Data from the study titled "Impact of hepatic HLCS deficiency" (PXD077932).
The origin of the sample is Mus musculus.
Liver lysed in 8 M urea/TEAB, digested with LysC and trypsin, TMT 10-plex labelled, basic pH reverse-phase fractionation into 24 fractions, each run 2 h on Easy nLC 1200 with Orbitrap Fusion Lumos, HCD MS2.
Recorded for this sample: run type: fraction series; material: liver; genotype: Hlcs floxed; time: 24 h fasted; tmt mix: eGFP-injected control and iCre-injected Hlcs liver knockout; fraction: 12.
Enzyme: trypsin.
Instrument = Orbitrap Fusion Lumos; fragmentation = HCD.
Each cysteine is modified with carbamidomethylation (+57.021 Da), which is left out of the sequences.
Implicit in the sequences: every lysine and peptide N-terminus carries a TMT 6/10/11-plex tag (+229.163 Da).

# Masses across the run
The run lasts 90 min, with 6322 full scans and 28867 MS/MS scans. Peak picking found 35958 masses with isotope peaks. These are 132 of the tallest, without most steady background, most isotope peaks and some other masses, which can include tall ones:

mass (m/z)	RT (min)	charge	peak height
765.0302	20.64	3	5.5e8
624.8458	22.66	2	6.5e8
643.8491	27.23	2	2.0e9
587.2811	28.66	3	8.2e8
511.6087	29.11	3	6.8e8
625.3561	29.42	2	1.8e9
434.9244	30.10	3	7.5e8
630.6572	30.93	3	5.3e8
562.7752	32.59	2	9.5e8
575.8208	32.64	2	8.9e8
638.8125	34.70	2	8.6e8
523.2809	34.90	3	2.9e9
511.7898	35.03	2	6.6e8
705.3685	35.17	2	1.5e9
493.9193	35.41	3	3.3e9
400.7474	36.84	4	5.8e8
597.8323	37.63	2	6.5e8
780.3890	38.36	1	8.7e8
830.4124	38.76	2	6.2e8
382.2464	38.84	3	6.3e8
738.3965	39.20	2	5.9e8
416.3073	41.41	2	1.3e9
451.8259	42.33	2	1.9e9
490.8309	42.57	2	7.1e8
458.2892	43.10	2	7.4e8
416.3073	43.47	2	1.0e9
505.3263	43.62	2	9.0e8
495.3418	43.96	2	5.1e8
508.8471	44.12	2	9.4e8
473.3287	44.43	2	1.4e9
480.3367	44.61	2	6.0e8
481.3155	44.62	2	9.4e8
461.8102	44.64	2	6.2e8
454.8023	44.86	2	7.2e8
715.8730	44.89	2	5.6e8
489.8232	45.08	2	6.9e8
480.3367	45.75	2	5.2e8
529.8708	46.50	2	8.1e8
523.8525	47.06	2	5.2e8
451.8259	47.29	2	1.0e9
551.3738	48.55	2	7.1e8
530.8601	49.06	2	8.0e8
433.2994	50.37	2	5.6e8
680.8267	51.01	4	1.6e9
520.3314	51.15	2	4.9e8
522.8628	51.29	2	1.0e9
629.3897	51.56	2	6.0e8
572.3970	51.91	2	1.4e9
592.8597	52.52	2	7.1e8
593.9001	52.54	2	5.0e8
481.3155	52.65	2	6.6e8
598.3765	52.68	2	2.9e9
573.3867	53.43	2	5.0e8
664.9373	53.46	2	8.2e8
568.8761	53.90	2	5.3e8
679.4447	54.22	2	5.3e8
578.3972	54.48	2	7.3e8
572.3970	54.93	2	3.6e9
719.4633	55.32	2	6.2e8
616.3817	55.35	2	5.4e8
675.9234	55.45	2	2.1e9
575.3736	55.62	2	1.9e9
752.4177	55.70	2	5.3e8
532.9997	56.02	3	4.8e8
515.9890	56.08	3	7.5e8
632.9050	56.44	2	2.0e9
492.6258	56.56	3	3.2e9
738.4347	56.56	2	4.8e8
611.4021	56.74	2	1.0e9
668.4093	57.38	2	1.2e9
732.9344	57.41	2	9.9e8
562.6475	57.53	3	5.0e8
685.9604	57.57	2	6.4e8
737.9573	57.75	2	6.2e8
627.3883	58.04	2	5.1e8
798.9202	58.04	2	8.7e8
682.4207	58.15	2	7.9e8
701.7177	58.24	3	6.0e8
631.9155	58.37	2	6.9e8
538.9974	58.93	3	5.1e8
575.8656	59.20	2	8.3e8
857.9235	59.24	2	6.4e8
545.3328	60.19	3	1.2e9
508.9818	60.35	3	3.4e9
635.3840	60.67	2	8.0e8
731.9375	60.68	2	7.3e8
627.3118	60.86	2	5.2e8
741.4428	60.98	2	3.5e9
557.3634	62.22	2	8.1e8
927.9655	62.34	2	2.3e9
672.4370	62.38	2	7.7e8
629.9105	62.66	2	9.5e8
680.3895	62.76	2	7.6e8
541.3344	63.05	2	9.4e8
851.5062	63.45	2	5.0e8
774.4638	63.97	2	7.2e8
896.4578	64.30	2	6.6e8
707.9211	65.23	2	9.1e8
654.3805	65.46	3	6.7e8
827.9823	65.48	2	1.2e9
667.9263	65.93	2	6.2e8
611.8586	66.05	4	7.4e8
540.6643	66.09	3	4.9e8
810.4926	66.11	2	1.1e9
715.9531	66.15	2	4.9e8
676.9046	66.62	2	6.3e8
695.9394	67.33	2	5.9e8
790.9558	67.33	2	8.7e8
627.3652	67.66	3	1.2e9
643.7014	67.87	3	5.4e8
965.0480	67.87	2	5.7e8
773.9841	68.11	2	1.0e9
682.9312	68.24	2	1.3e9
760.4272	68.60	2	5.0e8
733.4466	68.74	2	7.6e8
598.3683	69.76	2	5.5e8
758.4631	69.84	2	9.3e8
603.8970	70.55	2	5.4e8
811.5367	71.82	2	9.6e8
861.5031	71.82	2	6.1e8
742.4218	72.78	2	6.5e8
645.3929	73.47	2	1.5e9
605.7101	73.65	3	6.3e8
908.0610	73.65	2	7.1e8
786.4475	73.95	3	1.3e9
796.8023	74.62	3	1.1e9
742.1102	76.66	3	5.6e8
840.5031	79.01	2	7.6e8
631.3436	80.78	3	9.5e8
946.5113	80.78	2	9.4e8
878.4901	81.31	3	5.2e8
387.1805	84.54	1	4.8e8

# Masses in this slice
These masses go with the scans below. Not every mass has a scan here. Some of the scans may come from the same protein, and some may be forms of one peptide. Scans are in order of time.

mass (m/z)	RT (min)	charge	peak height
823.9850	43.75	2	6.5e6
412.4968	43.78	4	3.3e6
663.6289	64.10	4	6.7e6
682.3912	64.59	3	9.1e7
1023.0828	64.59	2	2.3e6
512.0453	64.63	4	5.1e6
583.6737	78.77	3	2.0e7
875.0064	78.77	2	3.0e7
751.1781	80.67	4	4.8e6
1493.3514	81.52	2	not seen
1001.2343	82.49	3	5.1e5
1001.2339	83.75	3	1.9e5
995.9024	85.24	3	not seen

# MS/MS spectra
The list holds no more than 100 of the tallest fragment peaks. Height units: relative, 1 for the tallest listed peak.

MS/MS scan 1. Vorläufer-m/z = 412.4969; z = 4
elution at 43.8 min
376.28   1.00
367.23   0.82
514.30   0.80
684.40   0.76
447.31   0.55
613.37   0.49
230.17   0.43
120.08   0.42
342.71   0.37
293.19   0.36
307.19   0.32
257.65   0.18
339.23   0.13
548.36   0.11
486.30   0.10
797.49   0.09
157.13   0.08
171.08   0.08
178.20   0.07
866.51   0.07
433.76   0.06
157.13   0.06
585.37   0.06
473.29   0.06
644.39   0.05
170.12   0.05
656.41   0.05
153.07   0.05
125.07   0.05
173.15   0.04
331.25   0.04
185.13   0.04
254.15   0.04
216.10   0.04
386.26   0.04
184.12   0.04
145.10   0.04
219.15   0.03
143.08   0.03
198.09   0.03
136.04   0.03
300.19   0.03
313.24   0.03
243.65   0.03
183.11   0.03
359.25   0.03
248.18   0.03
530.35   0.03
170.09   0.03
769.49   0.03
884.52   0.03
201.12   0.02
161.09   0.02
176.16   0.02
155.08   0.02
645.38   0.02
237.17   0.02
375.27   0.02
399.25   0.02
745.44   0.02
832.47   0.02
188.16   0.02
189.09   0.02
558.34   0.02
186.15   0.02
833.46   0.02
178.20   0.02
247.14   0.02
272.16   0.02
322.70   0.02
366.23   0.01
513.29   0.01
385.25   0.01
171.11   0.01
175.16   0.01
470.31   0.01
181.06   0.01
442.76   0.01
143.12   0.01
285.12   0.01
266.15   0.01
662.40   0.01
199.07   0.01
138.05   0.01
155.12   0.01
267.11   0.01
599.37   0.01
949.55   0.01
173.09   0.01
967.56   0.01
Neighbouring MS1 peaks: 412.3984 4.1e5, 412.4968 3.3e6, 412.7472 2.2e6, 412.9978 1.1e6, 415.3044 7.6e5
Identified fragments: {"y1 +K": 376.28, "y2 +A": 447.31, "y3 +T": 548.36, "y4 +N": 662.40, "b1 +H": 367.23, "b1^2+": 184.12, "b2 +F": 514.30, "b2^2+": 257.65, "b3 +V": 613.37, "b3^2+": 307.19, "b4 +A": 684.40, "b4^2+": 342.71, "b5 +L": 797.49, "b5^2+": 399.25, "b6 +S": 884.52, "b6^2+": 442.76, "y1-NH3": 359.25, "y3-H2O": 530.35, "y4-H2O": 644.39, "y4-NH3": 645.38, "y4-H2O^2+": 322.70, "y5-H2O": 745.44, "y6-H2O": 832.47, "y6-NH3": 833.46, "b6-H2O": 866.51, "b6-H2O^2+": 433.76, "b7-H2O": 967.56, "a1": 339.23, "a2": 486.30, "a3": 585.37, "a4": 656.41, "a5": 769.49, "int VA-CO": 143.12, "int TA-CO": 145.10, "int TA-H2O": 155.08, "int AL-CO": 157.13, "int ST-CO": 161.09, "int ST-H2O": 171.08, "int VA": 171.11, "int TA": 173.09, "int LS-H2O": 183.11, "int AL": 185.13, "int ST": 189.09, "int TN-H2O": 198.09, "int LS": 201.12, "int TN": 216.10, "int FV-CO": 219.15, "int FV": 247.14, "int ALS-H2O": 254.15, "int ALS": 272.16, "imm(F)": 120.08, "intact tag": 230.17}
Suggested sequence: HFVALSTNTAK, almost certain

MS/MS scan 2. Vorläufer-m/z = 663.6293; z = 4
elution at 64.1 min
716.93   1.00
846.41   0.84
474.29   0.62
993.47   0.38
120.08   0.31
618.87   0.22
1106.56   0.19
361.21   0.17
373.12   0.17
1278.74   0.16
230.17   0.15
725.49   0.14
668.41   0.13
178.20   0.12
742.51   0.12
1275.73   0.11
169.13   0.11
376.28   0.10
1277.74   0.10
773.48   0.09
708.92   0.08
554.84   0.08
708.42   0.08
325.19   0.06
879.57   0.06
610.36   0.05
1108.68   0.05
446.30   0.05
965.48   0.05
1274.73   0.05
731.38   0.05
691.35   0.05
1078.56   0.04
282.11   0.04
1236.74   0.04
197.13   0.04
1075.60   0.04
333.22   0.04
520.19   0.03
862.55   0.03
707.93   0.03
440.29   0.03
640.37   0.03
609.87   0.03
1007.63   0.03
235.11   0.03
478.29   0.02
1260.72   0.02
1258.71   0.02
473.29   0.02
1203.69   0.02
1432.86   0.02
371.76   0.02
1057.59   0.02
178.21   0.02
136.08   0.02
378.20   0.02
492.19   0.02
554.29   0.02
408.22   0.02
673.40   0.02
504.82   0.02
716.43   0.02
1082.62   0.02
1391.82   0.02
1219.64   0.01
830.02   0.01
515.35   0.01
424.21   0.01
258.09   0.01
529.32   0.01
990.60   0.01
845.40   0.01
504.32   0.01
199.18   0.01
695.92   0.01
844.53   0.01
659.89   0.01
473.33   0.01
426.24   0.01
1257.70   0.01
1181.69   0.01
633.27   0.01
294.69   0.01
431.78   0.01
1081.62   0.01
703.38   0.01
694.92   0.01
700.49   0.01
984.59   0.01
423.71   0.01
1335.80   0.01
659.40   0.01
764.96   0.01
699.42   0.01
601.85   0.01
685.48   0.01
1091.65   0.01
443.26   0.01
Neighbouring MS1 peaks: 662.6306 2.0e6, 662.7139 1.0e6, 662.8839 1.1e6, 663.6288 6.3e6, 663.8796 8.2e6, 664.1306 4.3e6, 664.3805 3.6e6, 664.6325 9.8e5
Identified fragments: {"y1 +K": 376.28, "y4 +PIR": 742.51, "y4^2+": 371.76, "y5 +H": 879.57, "y5^2+": 440.29, "y6 +Q": 1007.63, "y6^2+": 504.32, "y7 +T": 1108.68, "y7^2+": 554.84, "y8 +Q": 1236.74, "y8^2+": 618.87, "y9 +V": 1335.80, "y9^2+": 668.41, "y10 +P": 1432.86, "y10^2+": 716.93, "y10^3+": 478.29, "y11^2+ +I": 773.48, "y12^2+ +L": 830.02, "b1 +M": 361.21, "b2 +I": 474.29, "b4 +PC": 731.38, "b5 +D": 846.41, "b6 +F": 993.47, "b7 +L": 1106.56, "b8 +I": 1219.64, "y2-NH3": 515.35, "y4-NH3": 725.49, "y5-NH3": 862.55, "y5-NH3^2+": 431.78, "y6-NH3": 990.60, "y7-NH3": 1091.65, "y8-H2O^2+": 609.87, "y8-NH3^2+": 610.36, "y9-H2O^2+": 659.40, "y9-NH3^2+": 659.89, "y10-H2O^2+": 707.93, "y10-NH3^2+": 708.42, "y11-NH3^2+": 764.96, "a1": 333.22, "a2": 446.30, "a4": 703.38, "a6": 965.48, "a7": 1078.56, "int PV-CO": 169.13, "int PV": 197.13, "int PC": 258.09, "int PVQ": 325.19, "int PCD": 373.12, "int PVQT": 426.24, "int PCDF": 520.19, "int PVQTQ": 554.29, "int PCDFL": 633.27, "int PVQTQH": 691.35, "imm(F)": 120.08, "intact tag": 230.17, "y6^2+ M+1": 504.82, "y10-NH3^2+ M+1": 708.92}
Suggested sequence: MIPCDFLIPVQTQHPIRK, almost certain

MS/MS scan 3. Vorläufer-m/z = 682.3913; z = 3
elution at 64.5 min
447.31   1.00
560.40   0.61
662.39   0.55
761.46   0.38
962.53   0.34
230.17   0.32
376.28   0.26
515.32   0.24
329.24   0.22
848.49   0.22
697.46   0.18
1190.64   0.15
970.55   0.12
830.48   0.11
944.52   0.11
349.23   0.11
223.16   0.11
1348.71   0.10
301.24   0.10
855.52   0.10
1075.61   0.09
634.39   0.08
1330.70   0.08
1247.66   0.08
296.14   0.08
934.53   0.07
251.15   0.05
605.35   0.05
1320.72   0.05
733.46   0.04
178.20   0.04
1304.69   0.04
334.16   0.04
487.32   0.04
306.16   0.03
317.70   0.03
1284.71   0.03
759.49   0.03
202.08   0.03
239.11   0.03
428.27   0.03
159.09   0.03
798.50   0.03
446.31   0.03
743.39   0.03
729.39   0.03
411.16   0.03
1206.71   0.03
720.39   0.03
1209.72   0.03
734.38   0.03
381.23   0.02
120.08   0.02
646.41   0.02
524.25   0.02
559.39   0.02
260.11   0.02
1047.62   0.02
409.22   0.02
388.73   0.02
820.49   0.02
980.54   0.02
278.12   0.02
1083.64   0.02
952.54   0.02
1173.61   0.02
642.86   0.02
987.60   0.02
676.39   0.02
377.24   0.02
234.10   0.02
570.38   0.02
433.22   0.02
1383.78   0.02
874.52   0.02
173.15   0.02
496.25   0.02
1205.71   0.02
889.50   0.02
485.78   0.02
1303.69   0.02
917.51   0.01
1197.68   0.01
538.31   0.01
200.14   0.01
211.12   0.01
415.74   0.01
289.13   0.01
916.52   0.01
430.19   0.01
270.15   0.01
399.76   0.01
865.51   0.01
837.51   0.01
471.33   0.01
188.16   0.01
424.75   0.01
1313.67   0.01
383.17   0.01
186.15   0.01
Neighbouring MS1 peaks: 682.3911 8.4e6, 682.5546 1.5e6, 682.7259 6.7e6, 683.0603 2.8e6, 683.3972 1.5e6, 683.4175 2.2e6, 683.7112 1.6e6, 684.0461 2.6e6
Identified fragments: {"y1 +K": 376.28, "y2 +A": 447.31, "y3 +I": 560.40, "y4 +H": 697.46, "y4^2+": 349.23, "y5 +T": 798.50, "y5^2+": 399.76, "y6 +G": 855.52, "y6^2+": 428.27, "y7 +D": 970.55, "y7^2+": 485.78, "y8 +I": 1083.64, "y9 +N": 1197.68, "y10 +S": 1284.71, "y10^2+": 642.86, "y11 +V": 1383.78, "b1 +V": 329.24, "b2 +W": 515.32, "b3 +F": 662.39, "b4 +V": 761.46, "b5 +S": 848.49, "b6 +N": 962.53, "b7 +I": 1075.61, "b8 +D": 1190.64, "b9 +G": 1247.66, "b10 +T": 1348.71, "b11^2+ +H": 743.39, "y6-H2O": 837.51, "y7-H2O": 952.54, "b5-H2O": 830.48, "b6-H2O": 944.52, "b8-NH3": 1173.61, "b10-H2O": 1330.70, "b11-H2O^2+": 734.38, "a1": 301.24, "a2": 487.32, "a3": 634.39, "a4": 733.46, "a5": 820.49, "a6": 934.53, "a7": 1047.62, "a10": 1320.72, "precursor-H2O^3+": 676.39, "int SN": 202.08, "int TH-CO": 211.12, "int HI-CO": 223.16, "int TH": 239.11, "int HI": 251.15, "int GTH-H2O": 278.12, "int GTH": 296.14, "int WF-CO": 306.16, "int WF": 334.16, "int GTHI": 409.22, "int DGTH": 411.16, "int SNID": 430.19, "int WFV": 433.22, "imm(F)": 120.08, "imm(W)": 159.09, "intact tag": 230.17}
Suggested sequence: VWFVSNIDGTHIAK, almost certain

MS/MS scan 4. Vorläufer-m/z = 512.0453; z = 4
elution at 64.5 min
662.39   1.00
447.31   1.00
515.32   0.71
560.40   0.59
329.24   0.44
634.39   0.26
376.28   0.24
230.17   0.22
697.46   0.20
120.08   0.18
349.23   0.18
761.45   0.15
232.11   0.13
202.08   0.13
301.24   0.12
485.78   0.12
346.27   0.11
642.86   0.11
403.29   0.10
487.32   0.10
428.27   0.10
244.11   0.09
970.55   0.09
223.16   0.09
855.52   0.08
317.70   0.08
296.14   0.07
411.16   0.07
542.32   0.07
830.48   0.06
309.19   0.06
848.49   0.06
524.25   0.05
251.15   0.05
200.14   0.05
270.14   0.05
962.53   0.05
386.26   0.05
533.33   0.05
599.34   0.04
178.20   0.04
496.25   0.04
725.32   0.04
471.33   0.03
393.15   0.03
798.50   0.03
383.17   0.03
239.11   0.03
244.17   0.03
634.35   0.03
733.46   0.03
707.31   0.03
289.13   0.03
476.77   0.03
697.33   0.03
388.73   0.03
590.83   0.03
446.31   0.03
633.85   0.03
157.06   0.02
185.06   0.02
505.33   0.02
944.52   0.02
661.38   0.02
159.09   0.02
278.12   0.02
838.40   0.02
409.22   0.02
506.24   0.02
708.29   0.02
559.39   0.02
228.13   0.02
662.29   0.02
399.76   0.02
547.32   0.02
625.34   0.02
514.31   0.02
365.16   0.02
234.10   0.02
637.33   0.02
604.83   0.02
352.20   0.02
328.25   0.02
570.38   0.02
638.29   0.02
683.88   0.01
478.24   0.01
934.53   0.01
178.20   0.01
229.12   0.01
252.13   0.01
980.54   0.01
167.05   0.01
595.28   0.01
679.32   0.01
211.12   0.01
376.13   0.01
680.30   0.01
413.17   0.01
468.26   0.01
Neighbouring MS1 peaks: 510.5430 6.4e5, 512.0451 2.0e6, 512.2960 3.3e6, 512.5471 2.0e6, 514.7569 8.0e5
Same neutral mass as scan 3, in a different charge state and at about the same time. The peaks in common include scan 3's y4^2+, y5, y5^2+, y6, y6^2+, y7, y7^2+ and y10^2+.
Identified fragments: {"y1 +K": 376.28, "y2 +A": 447.31, "y3 +I": 560.40, "y4 +H": 697.46, "y4^2+": 349.23, "y5 +T": 798.50, "y5^2+": 399.76, "y6 +G": 855.52, "y6^2+": 428.27, "y7 +D": 970.55, "y7^2+": 485.78, "y8^2+ +I": 542.32, "y9^2+ +N": 599.34, "y10^2+ +S": 642.86, "b1 +V": 329.24, "b2 +W": 515.32, "b3 +F": 662.39, "b4 +V": 761.45, "b5 +S": 848.49, "b6 +N": 962.53, "y7-H2O^2+": 476.77, "y9-NH3^2+": 590.83, "y10-H2O^2+": 633.85, "y10-NH3^2+": 634.35, "y11-NH3^2+": 683.88, "b5-H2O": 830.48, "b6-H2O": 944.52, "a1": 301.24, "a2": 487.32, "a3": 634.39, "a4": 733.46, "a6": 934.53, "int NI-CO": 200.14, "int SN": 202.08, "int TH-CO": 211.12, "int HI-CO": 223.16, "int NI": 228.13, "int ID": 229.12, "int TH": 239.11, "int HI": 251.15, "int GTH-H2O": 278.12, "int GTH": 296.14, "int THI": 352.20, "int GTHI": 409.22, "int DGTH": 411.16, "imm(F)": 120.08, "imm(W)": 159.09, "intact tag": 230.17}
Suggested sequence: VWFVSNIDGTHIAK, almost certain

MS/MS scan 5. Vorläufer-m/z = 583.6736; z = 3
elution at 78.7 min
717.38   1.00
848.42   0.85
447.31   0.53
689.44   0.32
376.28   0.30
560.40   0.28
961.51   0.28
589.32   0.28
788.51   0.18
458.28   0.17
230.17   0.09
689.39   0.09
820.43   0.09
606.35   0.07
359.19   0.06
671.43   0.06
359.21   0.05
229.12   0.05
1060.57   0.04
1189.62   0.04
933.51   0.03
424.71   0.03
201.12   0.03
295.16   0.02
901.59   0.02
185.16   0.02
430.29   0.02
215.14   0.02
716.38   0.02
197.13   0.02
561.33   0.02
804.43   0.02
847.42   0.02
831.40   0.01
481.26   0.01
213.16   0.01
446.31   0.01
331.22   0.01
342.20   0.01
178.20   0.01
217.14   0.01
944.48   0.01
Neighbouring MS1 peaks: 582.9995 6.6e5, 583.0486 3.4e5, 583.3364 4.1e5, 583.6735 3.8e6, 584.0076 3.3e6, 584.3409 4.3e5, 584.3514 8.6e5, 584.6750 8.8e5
Identified fragments: {"y1 +K": 376.28, "y2 +A": 447.31, "y3 +L": 560.40, "y4 +E": 689.44, "y5 +V": 788.51, "y6 +L": 901.59, "b1 +E": 359.21, "b2 +V": 458.28, "b3 +M": 589.32, "b4 +Q": 717.38, "b5 +M": 848.42, "b6 +L": 961.51, "b7 +V": 1060.57, "b8 +E": 1189.62, "y4-H2O": 671.43, "b5-NH3": 831.40, "b6-NH3": 944.48, "a1": 331.22, "a2": 430.29, "a3": 561.33, "a4": 689.39, "a5": 820.43, "a6": 933.51, "int LV-CO": 185.16, "int VE-CO": 201.12, "int LV": 213.16, "int VE": 229.12, "int LVE": 342.20, "intact tag": 230.17}
Suggested sequence: EVMQMLVELAK, almost certain

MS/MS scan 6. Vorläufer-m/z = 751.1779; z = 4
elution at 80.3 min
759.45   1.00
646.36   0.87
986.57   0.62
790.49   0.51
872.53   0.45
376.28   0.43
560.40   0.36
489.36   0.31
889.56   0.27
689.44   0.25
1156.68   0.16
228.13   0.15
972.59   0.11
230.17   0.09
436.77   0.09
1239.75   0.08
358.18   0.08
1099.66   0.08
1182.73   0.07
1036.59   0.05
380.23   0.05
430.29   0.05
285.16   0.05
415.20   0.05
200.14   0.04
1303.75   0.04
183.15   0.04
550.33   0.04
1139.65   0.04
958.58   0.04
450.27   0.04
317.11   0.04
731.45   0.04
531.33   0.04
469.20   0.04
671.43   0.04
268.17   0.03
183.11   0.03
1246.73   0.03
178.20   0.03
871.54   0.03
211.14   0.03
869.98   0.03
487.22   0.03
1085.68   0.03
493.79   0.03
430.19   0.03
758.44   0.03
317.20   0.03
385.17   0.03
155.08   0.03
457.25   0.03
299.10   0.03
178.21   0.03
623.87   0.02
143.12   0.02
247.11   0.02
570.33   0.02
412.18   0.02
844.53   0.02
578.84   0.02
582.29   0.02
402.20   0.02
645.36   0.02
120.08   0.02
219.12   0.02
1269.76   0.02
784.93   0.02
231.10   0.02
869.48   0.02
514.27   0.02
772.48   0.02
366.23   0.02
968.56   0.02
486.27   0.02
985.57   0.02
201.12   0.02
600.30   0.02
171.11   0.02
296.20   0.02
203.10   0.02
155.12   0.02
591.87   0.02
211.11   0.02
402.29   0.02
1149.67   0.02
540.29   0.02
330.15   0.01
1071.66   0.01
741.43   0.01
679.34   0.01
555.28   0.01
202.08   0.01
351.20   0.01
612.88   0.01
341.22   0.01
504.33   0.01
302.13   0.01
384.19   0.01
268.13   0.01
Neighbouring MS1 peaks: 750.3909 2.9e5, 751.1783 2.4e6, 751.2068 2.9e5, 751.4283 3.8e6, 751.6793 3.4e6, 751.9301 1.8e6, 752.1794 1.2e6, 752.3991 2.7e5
Identified fragments: {"y1 +K": 376.28, "y2 +L": 489.36, "y3 +A": 560.40, "y4 +E": 689.44, "y5 +T": 790.49, "y6 +V": 889.56, "y7 +M[+15.9949]": 1036.59, "y8 +L": 1149.67, "y9 +P": 1246.73, "y9^2+": 623.87, "y10 +G": 1303.75, "b1 +S": 317.20, "b2 +I": 430.29, "b3 +T": 531.33, "b4 +D": 646.36, "b5 +I": 759.45, "b6 +I": 872.53, "b7 +N": 986.57, "b8 +I": 1099.66, "b9 +G": 1156.68, "b10 +I": 1269.76, "y4-H2O": 671.43, "y5-H2O": 772.48, "y6-H2O": 871.54, "y6-NH3^2+": 436.77, "y7-CH4SO": 972.59, "y8-CH4SO": 1085.68, "y9-CH4SO": 1182.73, "y9-CH4SO^2+": 591.87, "y10-CH4SO": 1239.75, "b5-H2O": 741.43, "b7-H2O": 968.56, "b9-NH3": 1139.65, "a2": 402.29, "a5": 731.45, "a6": 844.53, "a7": 958.58, "a8": 1071.66, "int IG-CO": 143.12, "int GP": 155.08, "int IG": 171.11, "int VT-H2O": 183.11, "int PL-CO": 183.15, "int IN-CO": 200.14, "int VT": 201.12, "int GGS": 202.08, "int TE-CO": 203.10, "int PL": 211.14, "int M[+15.9949]V-CO": 219.12, "int IN": 228.13, "int TE": 231.10, "int M[+15.9949]V": 247.11, "int LGP": 268.17, "int NIG": 285.16, "int TEA": 302.13, "int GGSD": 317.11, "int IIN": 341.22, "int PLM[+15.9949]": 358.18, "int GPLM[+15.9949]": 415.20, "int PLM[+15.9949]V": 457.25, "intact tag": 230.17}
Suggested sequence: SITDIINIGIGGSDLGPLM[+15.9949]VTEALK, almost certain

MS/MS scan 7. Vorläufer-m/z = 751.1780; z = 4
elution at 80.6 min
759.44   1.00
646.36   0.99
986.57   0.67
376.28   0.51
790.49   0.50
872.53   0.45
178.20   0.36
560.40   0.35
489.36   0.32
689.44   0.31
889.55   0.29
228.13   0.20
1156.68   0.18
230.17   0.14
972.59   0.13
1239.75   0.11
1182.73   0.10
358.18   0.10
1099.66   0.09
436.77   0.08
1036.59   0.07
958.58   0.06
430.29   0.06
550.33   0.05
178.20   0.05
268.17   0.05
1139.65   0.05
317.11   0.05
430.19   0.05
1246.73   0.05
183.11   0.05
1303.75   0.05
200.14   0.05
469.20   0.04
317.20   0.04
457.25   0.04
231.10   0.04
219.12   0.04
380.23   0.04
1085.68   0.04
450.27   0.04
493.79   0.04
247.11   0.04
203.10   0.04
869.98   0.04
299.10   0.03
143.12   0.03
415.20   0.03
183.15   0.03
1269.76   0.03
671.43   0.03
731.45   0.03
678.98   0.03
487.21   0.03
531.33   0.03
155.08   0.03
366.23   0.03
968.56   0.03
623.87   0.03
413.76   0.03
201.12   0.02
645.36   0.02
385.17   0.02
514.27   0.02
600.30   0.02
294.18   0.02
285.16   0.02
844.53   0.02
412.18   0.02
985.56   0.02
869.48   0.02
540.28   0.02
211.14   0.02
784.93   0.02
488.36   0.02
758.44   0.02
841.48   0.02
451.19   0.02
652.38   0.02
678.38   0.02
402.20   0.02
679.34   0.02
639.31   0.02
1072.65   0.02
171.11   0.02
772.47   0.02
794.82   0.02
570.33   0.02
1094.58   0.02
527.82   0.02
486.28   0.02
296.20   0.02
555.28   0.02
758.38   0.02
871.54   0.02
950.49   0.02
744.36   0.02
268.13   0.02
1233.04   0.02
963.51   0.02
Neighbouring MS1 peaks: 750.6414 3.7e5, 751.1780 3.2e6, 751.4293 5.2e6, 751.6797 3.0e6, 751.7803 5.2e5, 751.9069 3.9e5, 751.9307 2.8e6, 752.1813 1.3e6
Same precursor as scan 6 and at about the same time. Recurring here: that scan's y3, y4, y5, y6, y7, y9, y9^2+ and y10.
Identified fragments: {"y1 +K": 376.28, "y2 +L": 489.36, "y3 +A": 560.40, "y4 +E": 689.44, "y5 +T": 790.49, "y6 +V": 889.55, "y7 +M[+15.9949]": 1036.59, "y9 +PL": 1246.73, "y9^2+": 623.87, "y10 +G": 1303.75, "y10^2+": 652.38, "b1 +S": 317.20, "b2 +I": 430.29, "b3 +T": 531.33, "b4 +D": 646.36, "b5 +I": 759.44, "b6 +I": 872.53, "b7 +N": 986.57, "b8 +I": 1099.66, "b9 +G": 1156.68, "b10 +I": 1269.76, "y4-H2O": 671.43, "y5-H2O": 772.47, "y6-H2O": 871.54, "y6-NH3^2+": 436.77, "y7-CH4SO": 972.59, "y8-CH4SO": 1085.68, "y9-CH4SO": 1182.73, "y10-CH4SO": 1239.75, "b7-H2O": 968.56, "b9-NH3": 1139.65, "a5": 731.45, "a6": 844.53, "a7": 958.58, "int IG-CO": 143.12, "int GP": 155.08, "int IG": 171.11, "int VT-H2O": 183.11, "int PL-CO": 183.15, "int IN-CO": 200.14, "int VT": 201.12, "int TE-CO": 203.10, "int PL": 211.14, "int M[+15.9949]V-CO": 219.12, "int IN": 228.13, "int TE": 231.10, "int M[+15.9949]V": 247.11, "int LGP": 268.17, "int NIG": 285.16, "int GGSD": 317.11, "int PLM[+15.9949]": 358.18, "int GPLM[+15.9949]": 415.20, "int PLM[+15.9949]V": 457.25, "intact tag": 230.17}
Suggested sequence: SITDIINIGIGGSDLGPLM[+15.9949]VTEALK, almost certain

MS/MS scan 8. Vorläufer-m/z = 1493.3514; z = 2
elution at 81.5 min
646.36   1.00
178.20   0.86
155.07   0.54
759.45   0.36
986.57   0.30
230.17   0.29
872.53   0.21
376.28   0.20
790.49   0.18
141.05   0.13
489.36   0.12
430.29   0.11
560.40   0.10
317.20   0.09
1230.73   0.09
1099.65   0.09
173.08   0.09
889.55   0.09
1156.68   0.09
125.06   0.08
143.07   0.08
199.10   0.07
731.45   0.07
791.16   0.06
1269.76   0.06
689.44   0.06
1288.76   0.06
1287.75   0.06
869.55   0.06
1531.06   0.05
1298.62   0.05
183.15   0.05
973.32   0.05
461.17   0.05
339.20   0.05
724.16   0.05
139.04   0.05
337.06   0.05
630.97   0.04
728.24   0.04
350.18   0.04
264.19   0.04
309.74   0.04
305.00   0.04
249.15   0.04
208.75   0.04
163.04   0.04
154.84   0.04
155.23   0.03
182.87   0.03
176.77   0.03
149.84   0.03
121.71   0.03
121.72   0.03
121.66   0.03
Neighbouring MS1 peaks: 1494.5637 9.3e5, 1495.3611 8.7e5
Relative to scan 6, the neutral mass is about 15.99 Da lighter. The peaks in common include that scan's b9, b10, y1, y2, y3, y4, y5 and y6. Moved by the same mass: that scan's y9 to 1230.73, y10 to 1287.75.
Identified fragments: {"y1 +K": 376.28, "y2 +L": 489.36, "y3 +A": 560.40, "y4 +E": 689.44, "y5 +T": 790.49, "y6 +V": 889.55, "y9 +PLM": 1230.73, "y10 +G": 1287.75, "b1 +S": 317.20, "b2 +I": 430.29, "b4 +TD": 646.36, "b5 +I": 759.45, "b6 +I": 872.53, "b7 +N": 986.57, "b8 +I": 1099.65, "b9 +G": 1156.68, "b10 +I": 1269.76, "a5": 731.45, "intact tag": 230.17, "y10 M+1": 1288.76}
Suggested sequence: SITDIINIGIGGSDLGPLMVTEALK, almost certain

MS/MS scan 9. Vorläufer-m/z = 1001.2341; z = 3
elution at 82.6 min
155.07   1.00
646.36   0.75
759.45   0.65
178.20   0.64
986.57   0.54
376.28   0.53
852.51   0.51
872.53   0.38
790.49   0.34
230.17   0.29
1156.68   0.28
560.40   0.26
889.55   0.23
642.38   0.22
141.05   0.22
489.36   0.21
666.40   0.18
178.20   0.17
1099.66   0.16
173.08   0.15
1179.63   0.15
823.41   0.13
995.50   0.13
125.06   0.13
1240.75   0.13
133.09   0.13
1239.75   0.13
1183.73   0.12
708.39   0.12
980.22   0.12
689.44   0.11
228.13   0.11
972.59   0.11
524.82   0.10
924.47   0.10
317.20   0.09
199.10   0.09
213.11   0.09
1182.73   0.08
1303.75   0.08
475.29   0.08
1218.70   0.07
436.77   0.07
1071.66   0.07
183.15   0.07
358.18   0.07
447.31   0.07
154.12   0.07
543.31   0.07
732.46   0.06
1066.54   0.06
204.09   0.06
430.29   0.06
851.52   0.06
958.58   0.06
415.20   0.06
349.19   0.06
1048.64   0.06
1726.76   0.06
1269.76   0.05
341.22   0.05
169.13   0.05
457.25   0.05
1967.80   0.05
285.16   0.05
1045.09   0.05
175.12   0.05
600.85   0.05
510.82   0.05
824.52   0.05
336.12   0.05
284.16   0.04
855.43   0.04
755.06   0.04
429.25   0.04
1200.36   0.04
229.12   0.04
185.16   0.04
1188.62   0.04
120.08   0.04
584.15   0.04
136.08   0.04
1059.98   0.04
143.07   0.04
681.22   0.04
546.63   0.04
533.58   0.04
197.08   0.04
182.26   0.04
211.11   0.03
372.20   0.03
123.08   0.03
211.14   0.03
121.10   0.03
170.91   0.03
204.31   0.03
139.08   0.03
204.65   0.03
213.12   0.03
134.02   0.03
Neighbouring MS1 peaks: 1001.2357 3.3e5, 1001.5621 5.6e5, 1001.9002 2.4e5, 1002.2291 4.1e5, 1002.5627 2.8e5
The same neutral mass as scan 6, in a different charge state, but 2 min later. The peaks in common include that scan's b10, y1, y2, y3, y4, y5, y6 and y10.
Identified fragments: {"y1 +K": 376.28, "y2 +L": 489.36, "y3 +A": 560.40, "y4 +E": 689.44, "y5 +T": 790.49, "y6 +V": 889.55, "y10": 1303.75, "b1 +S": 317.20, "b2 +I": 430.29, "b4 +TD": 646.36, "b5 +I": 759.45, "b6 +I": 872.53, "b7 +N": 986.57, "b8 +I": 1099.66, "b9 +G": 1156.68, "b10 +I": 1269.76, "y6-NH3^2+": 436.77, "y7-CH4SO": 972.59, "y9-CH4SO": 1182.73, "y10-CH4SO": 1239.75, "a7": 958.58, "a8": 1071.66, "int GIG": 228.13, "int NIG": 285.16, "int IIN": 341.22, "int PLM[+15.9949]": 358.18, "int GPLM[+15.9949]": 415.20, "int PLM[+15.9949]V": 457.25, "intact tag": 230.17, "y9-CH4SO M+1": 1183.73, "y10-CH4SO M+1": 1240.75}
Suggested sequence: SITDIINIGIGGSDLGPLM[+15.9949]VTEALK, almost certain

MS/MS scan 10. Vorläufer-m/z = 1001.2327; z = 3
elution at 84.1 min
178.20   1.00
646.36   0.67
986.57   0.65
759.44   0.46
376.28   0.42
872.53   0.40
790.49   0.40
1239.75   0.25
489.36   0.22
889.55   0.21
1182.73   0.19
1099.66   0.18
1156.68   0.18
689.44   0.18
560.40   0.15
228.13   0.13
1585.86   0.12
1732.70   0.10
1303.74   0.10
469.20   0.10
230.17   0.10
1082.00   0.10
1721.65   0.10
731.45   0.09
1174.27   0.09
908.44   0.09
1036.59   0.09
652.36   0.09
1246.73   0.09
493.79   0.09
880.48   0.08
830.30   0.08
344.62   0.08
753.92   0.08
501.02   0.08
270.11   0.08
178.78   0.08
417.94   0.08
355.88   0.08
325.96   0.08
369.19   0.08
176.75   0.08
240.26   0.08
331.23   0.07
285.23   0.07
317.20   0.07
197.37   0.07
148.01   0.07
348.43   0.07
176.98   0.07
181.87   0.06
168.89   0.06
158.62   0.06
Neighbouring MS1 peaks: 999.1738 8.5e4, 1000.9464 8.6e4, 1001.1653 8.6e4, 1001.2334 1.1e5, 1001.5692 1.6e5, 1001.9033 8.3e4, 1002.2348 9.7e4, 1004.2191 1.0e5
The same precursor as scan 9. Shared peaks include that scan's b9, y1, y2, y3, y4, y5, y6 and y10.
Identified fragments: {"y1 +K": 376.28, "y2 +L": 489.36, "y3 +A": 560.40, "y4 +E": 689.44, "y5 +T": 790.49, "y6 +V": 889.55, "y7 +M[+15.9949]": 1036.59, "y9 +PL": 1246.73, "y10 +G": 1303.74, "b1 +S": 317.20, "b4 +ITD": 646.36, "b5 +I": 759.44, "b6 +I": 872.53, "b7 +N": 986.57, "b8 +I": 1099.66, "b9 +G": 1156.68, "b14": 1585.86, "y9-CH4SO": 1182.73, "y10-CH4SO": 1239.75, "a5": 731.45, "int IN": 228.13, "intact tag": 230.17}
Suggested sequence: SITDIINIGIGGSDLGPLM[+15.9949]VTEALK, almost certain

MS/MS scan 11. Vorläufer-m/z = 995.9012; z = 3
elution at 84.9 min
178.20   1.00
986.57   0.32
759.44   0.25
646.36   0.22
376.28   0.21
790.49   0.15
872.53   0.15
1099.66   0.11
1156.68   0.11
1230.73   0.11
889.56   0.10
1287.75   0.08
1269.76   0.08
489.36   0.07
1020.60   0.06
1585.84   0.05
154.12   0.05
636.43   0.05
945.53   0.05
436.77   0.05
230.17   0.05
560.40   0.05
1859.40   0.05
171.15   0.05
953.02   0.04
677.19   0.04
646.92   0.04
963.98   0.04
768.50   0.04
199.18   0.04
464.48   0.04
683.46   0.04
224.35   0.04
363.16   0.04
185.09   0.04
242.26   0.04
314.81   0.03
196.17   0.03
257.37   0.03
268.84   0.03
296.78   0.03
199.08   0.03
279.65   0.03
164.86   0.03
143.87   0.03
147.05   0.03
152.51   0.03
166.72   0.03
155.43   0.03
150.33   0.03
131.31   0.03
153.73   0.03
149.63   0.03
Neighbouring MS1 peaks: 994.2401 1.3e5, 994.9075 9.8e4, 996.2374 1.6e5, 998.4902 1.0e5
The same neutral mass as scan 8, in a different charge state, but 3 min later. Recurring here: that scan's b10, y1, y2, y3, y5, y6, y9 and y10.
Identified fragments: {"y1 +K": 376.28, "y2 +L": 489.36, "y3 +A": 560.40, "y5 +TE": 790.49, "y6 +V": 889.56, "y7 +M": 1020.60, "y9 +PL": 1230.73, "y10 +G": 1287.75, "b4": 646.36, "b5 +I": 759.44, "b6 +I": 872.53, "b7 +N": 986.57, "b8 +I": 1099.66, "b9 +G": 1156.68, "b10 +I": 1269.76, "y6-NH3^2+": 436.77, "intact tag": 230.17}
Suggested sequence: SITDIINIGIGGSDLGPLMVTEALK, almost certain

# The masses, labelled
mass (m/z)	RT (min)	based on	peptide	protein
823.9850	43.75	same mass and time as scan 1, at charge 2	HFVALSTNTAK	Gpi
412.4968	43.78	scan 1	HFVALSTNTAK	Gpi
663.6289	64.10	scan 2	MIPCDFLIPVQTQHPIRK	Gpi
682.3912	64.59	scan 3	VWFVSNIDGTHIAK	Gpi
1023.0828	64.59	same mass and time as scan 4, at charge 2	VWFVSNIDGTHIAK	Gpi
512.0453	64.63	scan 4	VWFVSNIDGTHIAK	Gpi
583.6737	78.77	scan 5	EVMQMLVELAK	Gpi
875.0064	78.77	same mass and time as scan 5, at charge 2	EVMQMLVELAK	Gpi
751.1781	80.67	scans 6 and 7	SITDIINIGIGGSDLGPLM[+15.9949]VTEALK	Gpi
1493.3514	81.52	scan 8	SITDIINIGIGGSDLGPLMVTEALK	Gpi
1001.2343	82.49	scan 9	SITDIINIGIGGSDLGPLM[+15.9949]VTEALK	Gpi
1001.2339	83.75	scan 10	SITDIINIGIGGSDLGPLM[+15.9949]VTEALK	Gpi
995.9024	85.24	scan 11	SITDIINIGIGGSDLGPLMVTEALK	Gpi

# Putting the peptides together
- Scans 1, 2, 3, 4, 5, 6, 7, 8, 9, 10 and 11: 5 peptides of Glucose-6-phosphate isomerase (Gpi, P06745). These scans cover residues 63-73, 148-172, 181-194, 242-252 and 401-418 of its 558 residues.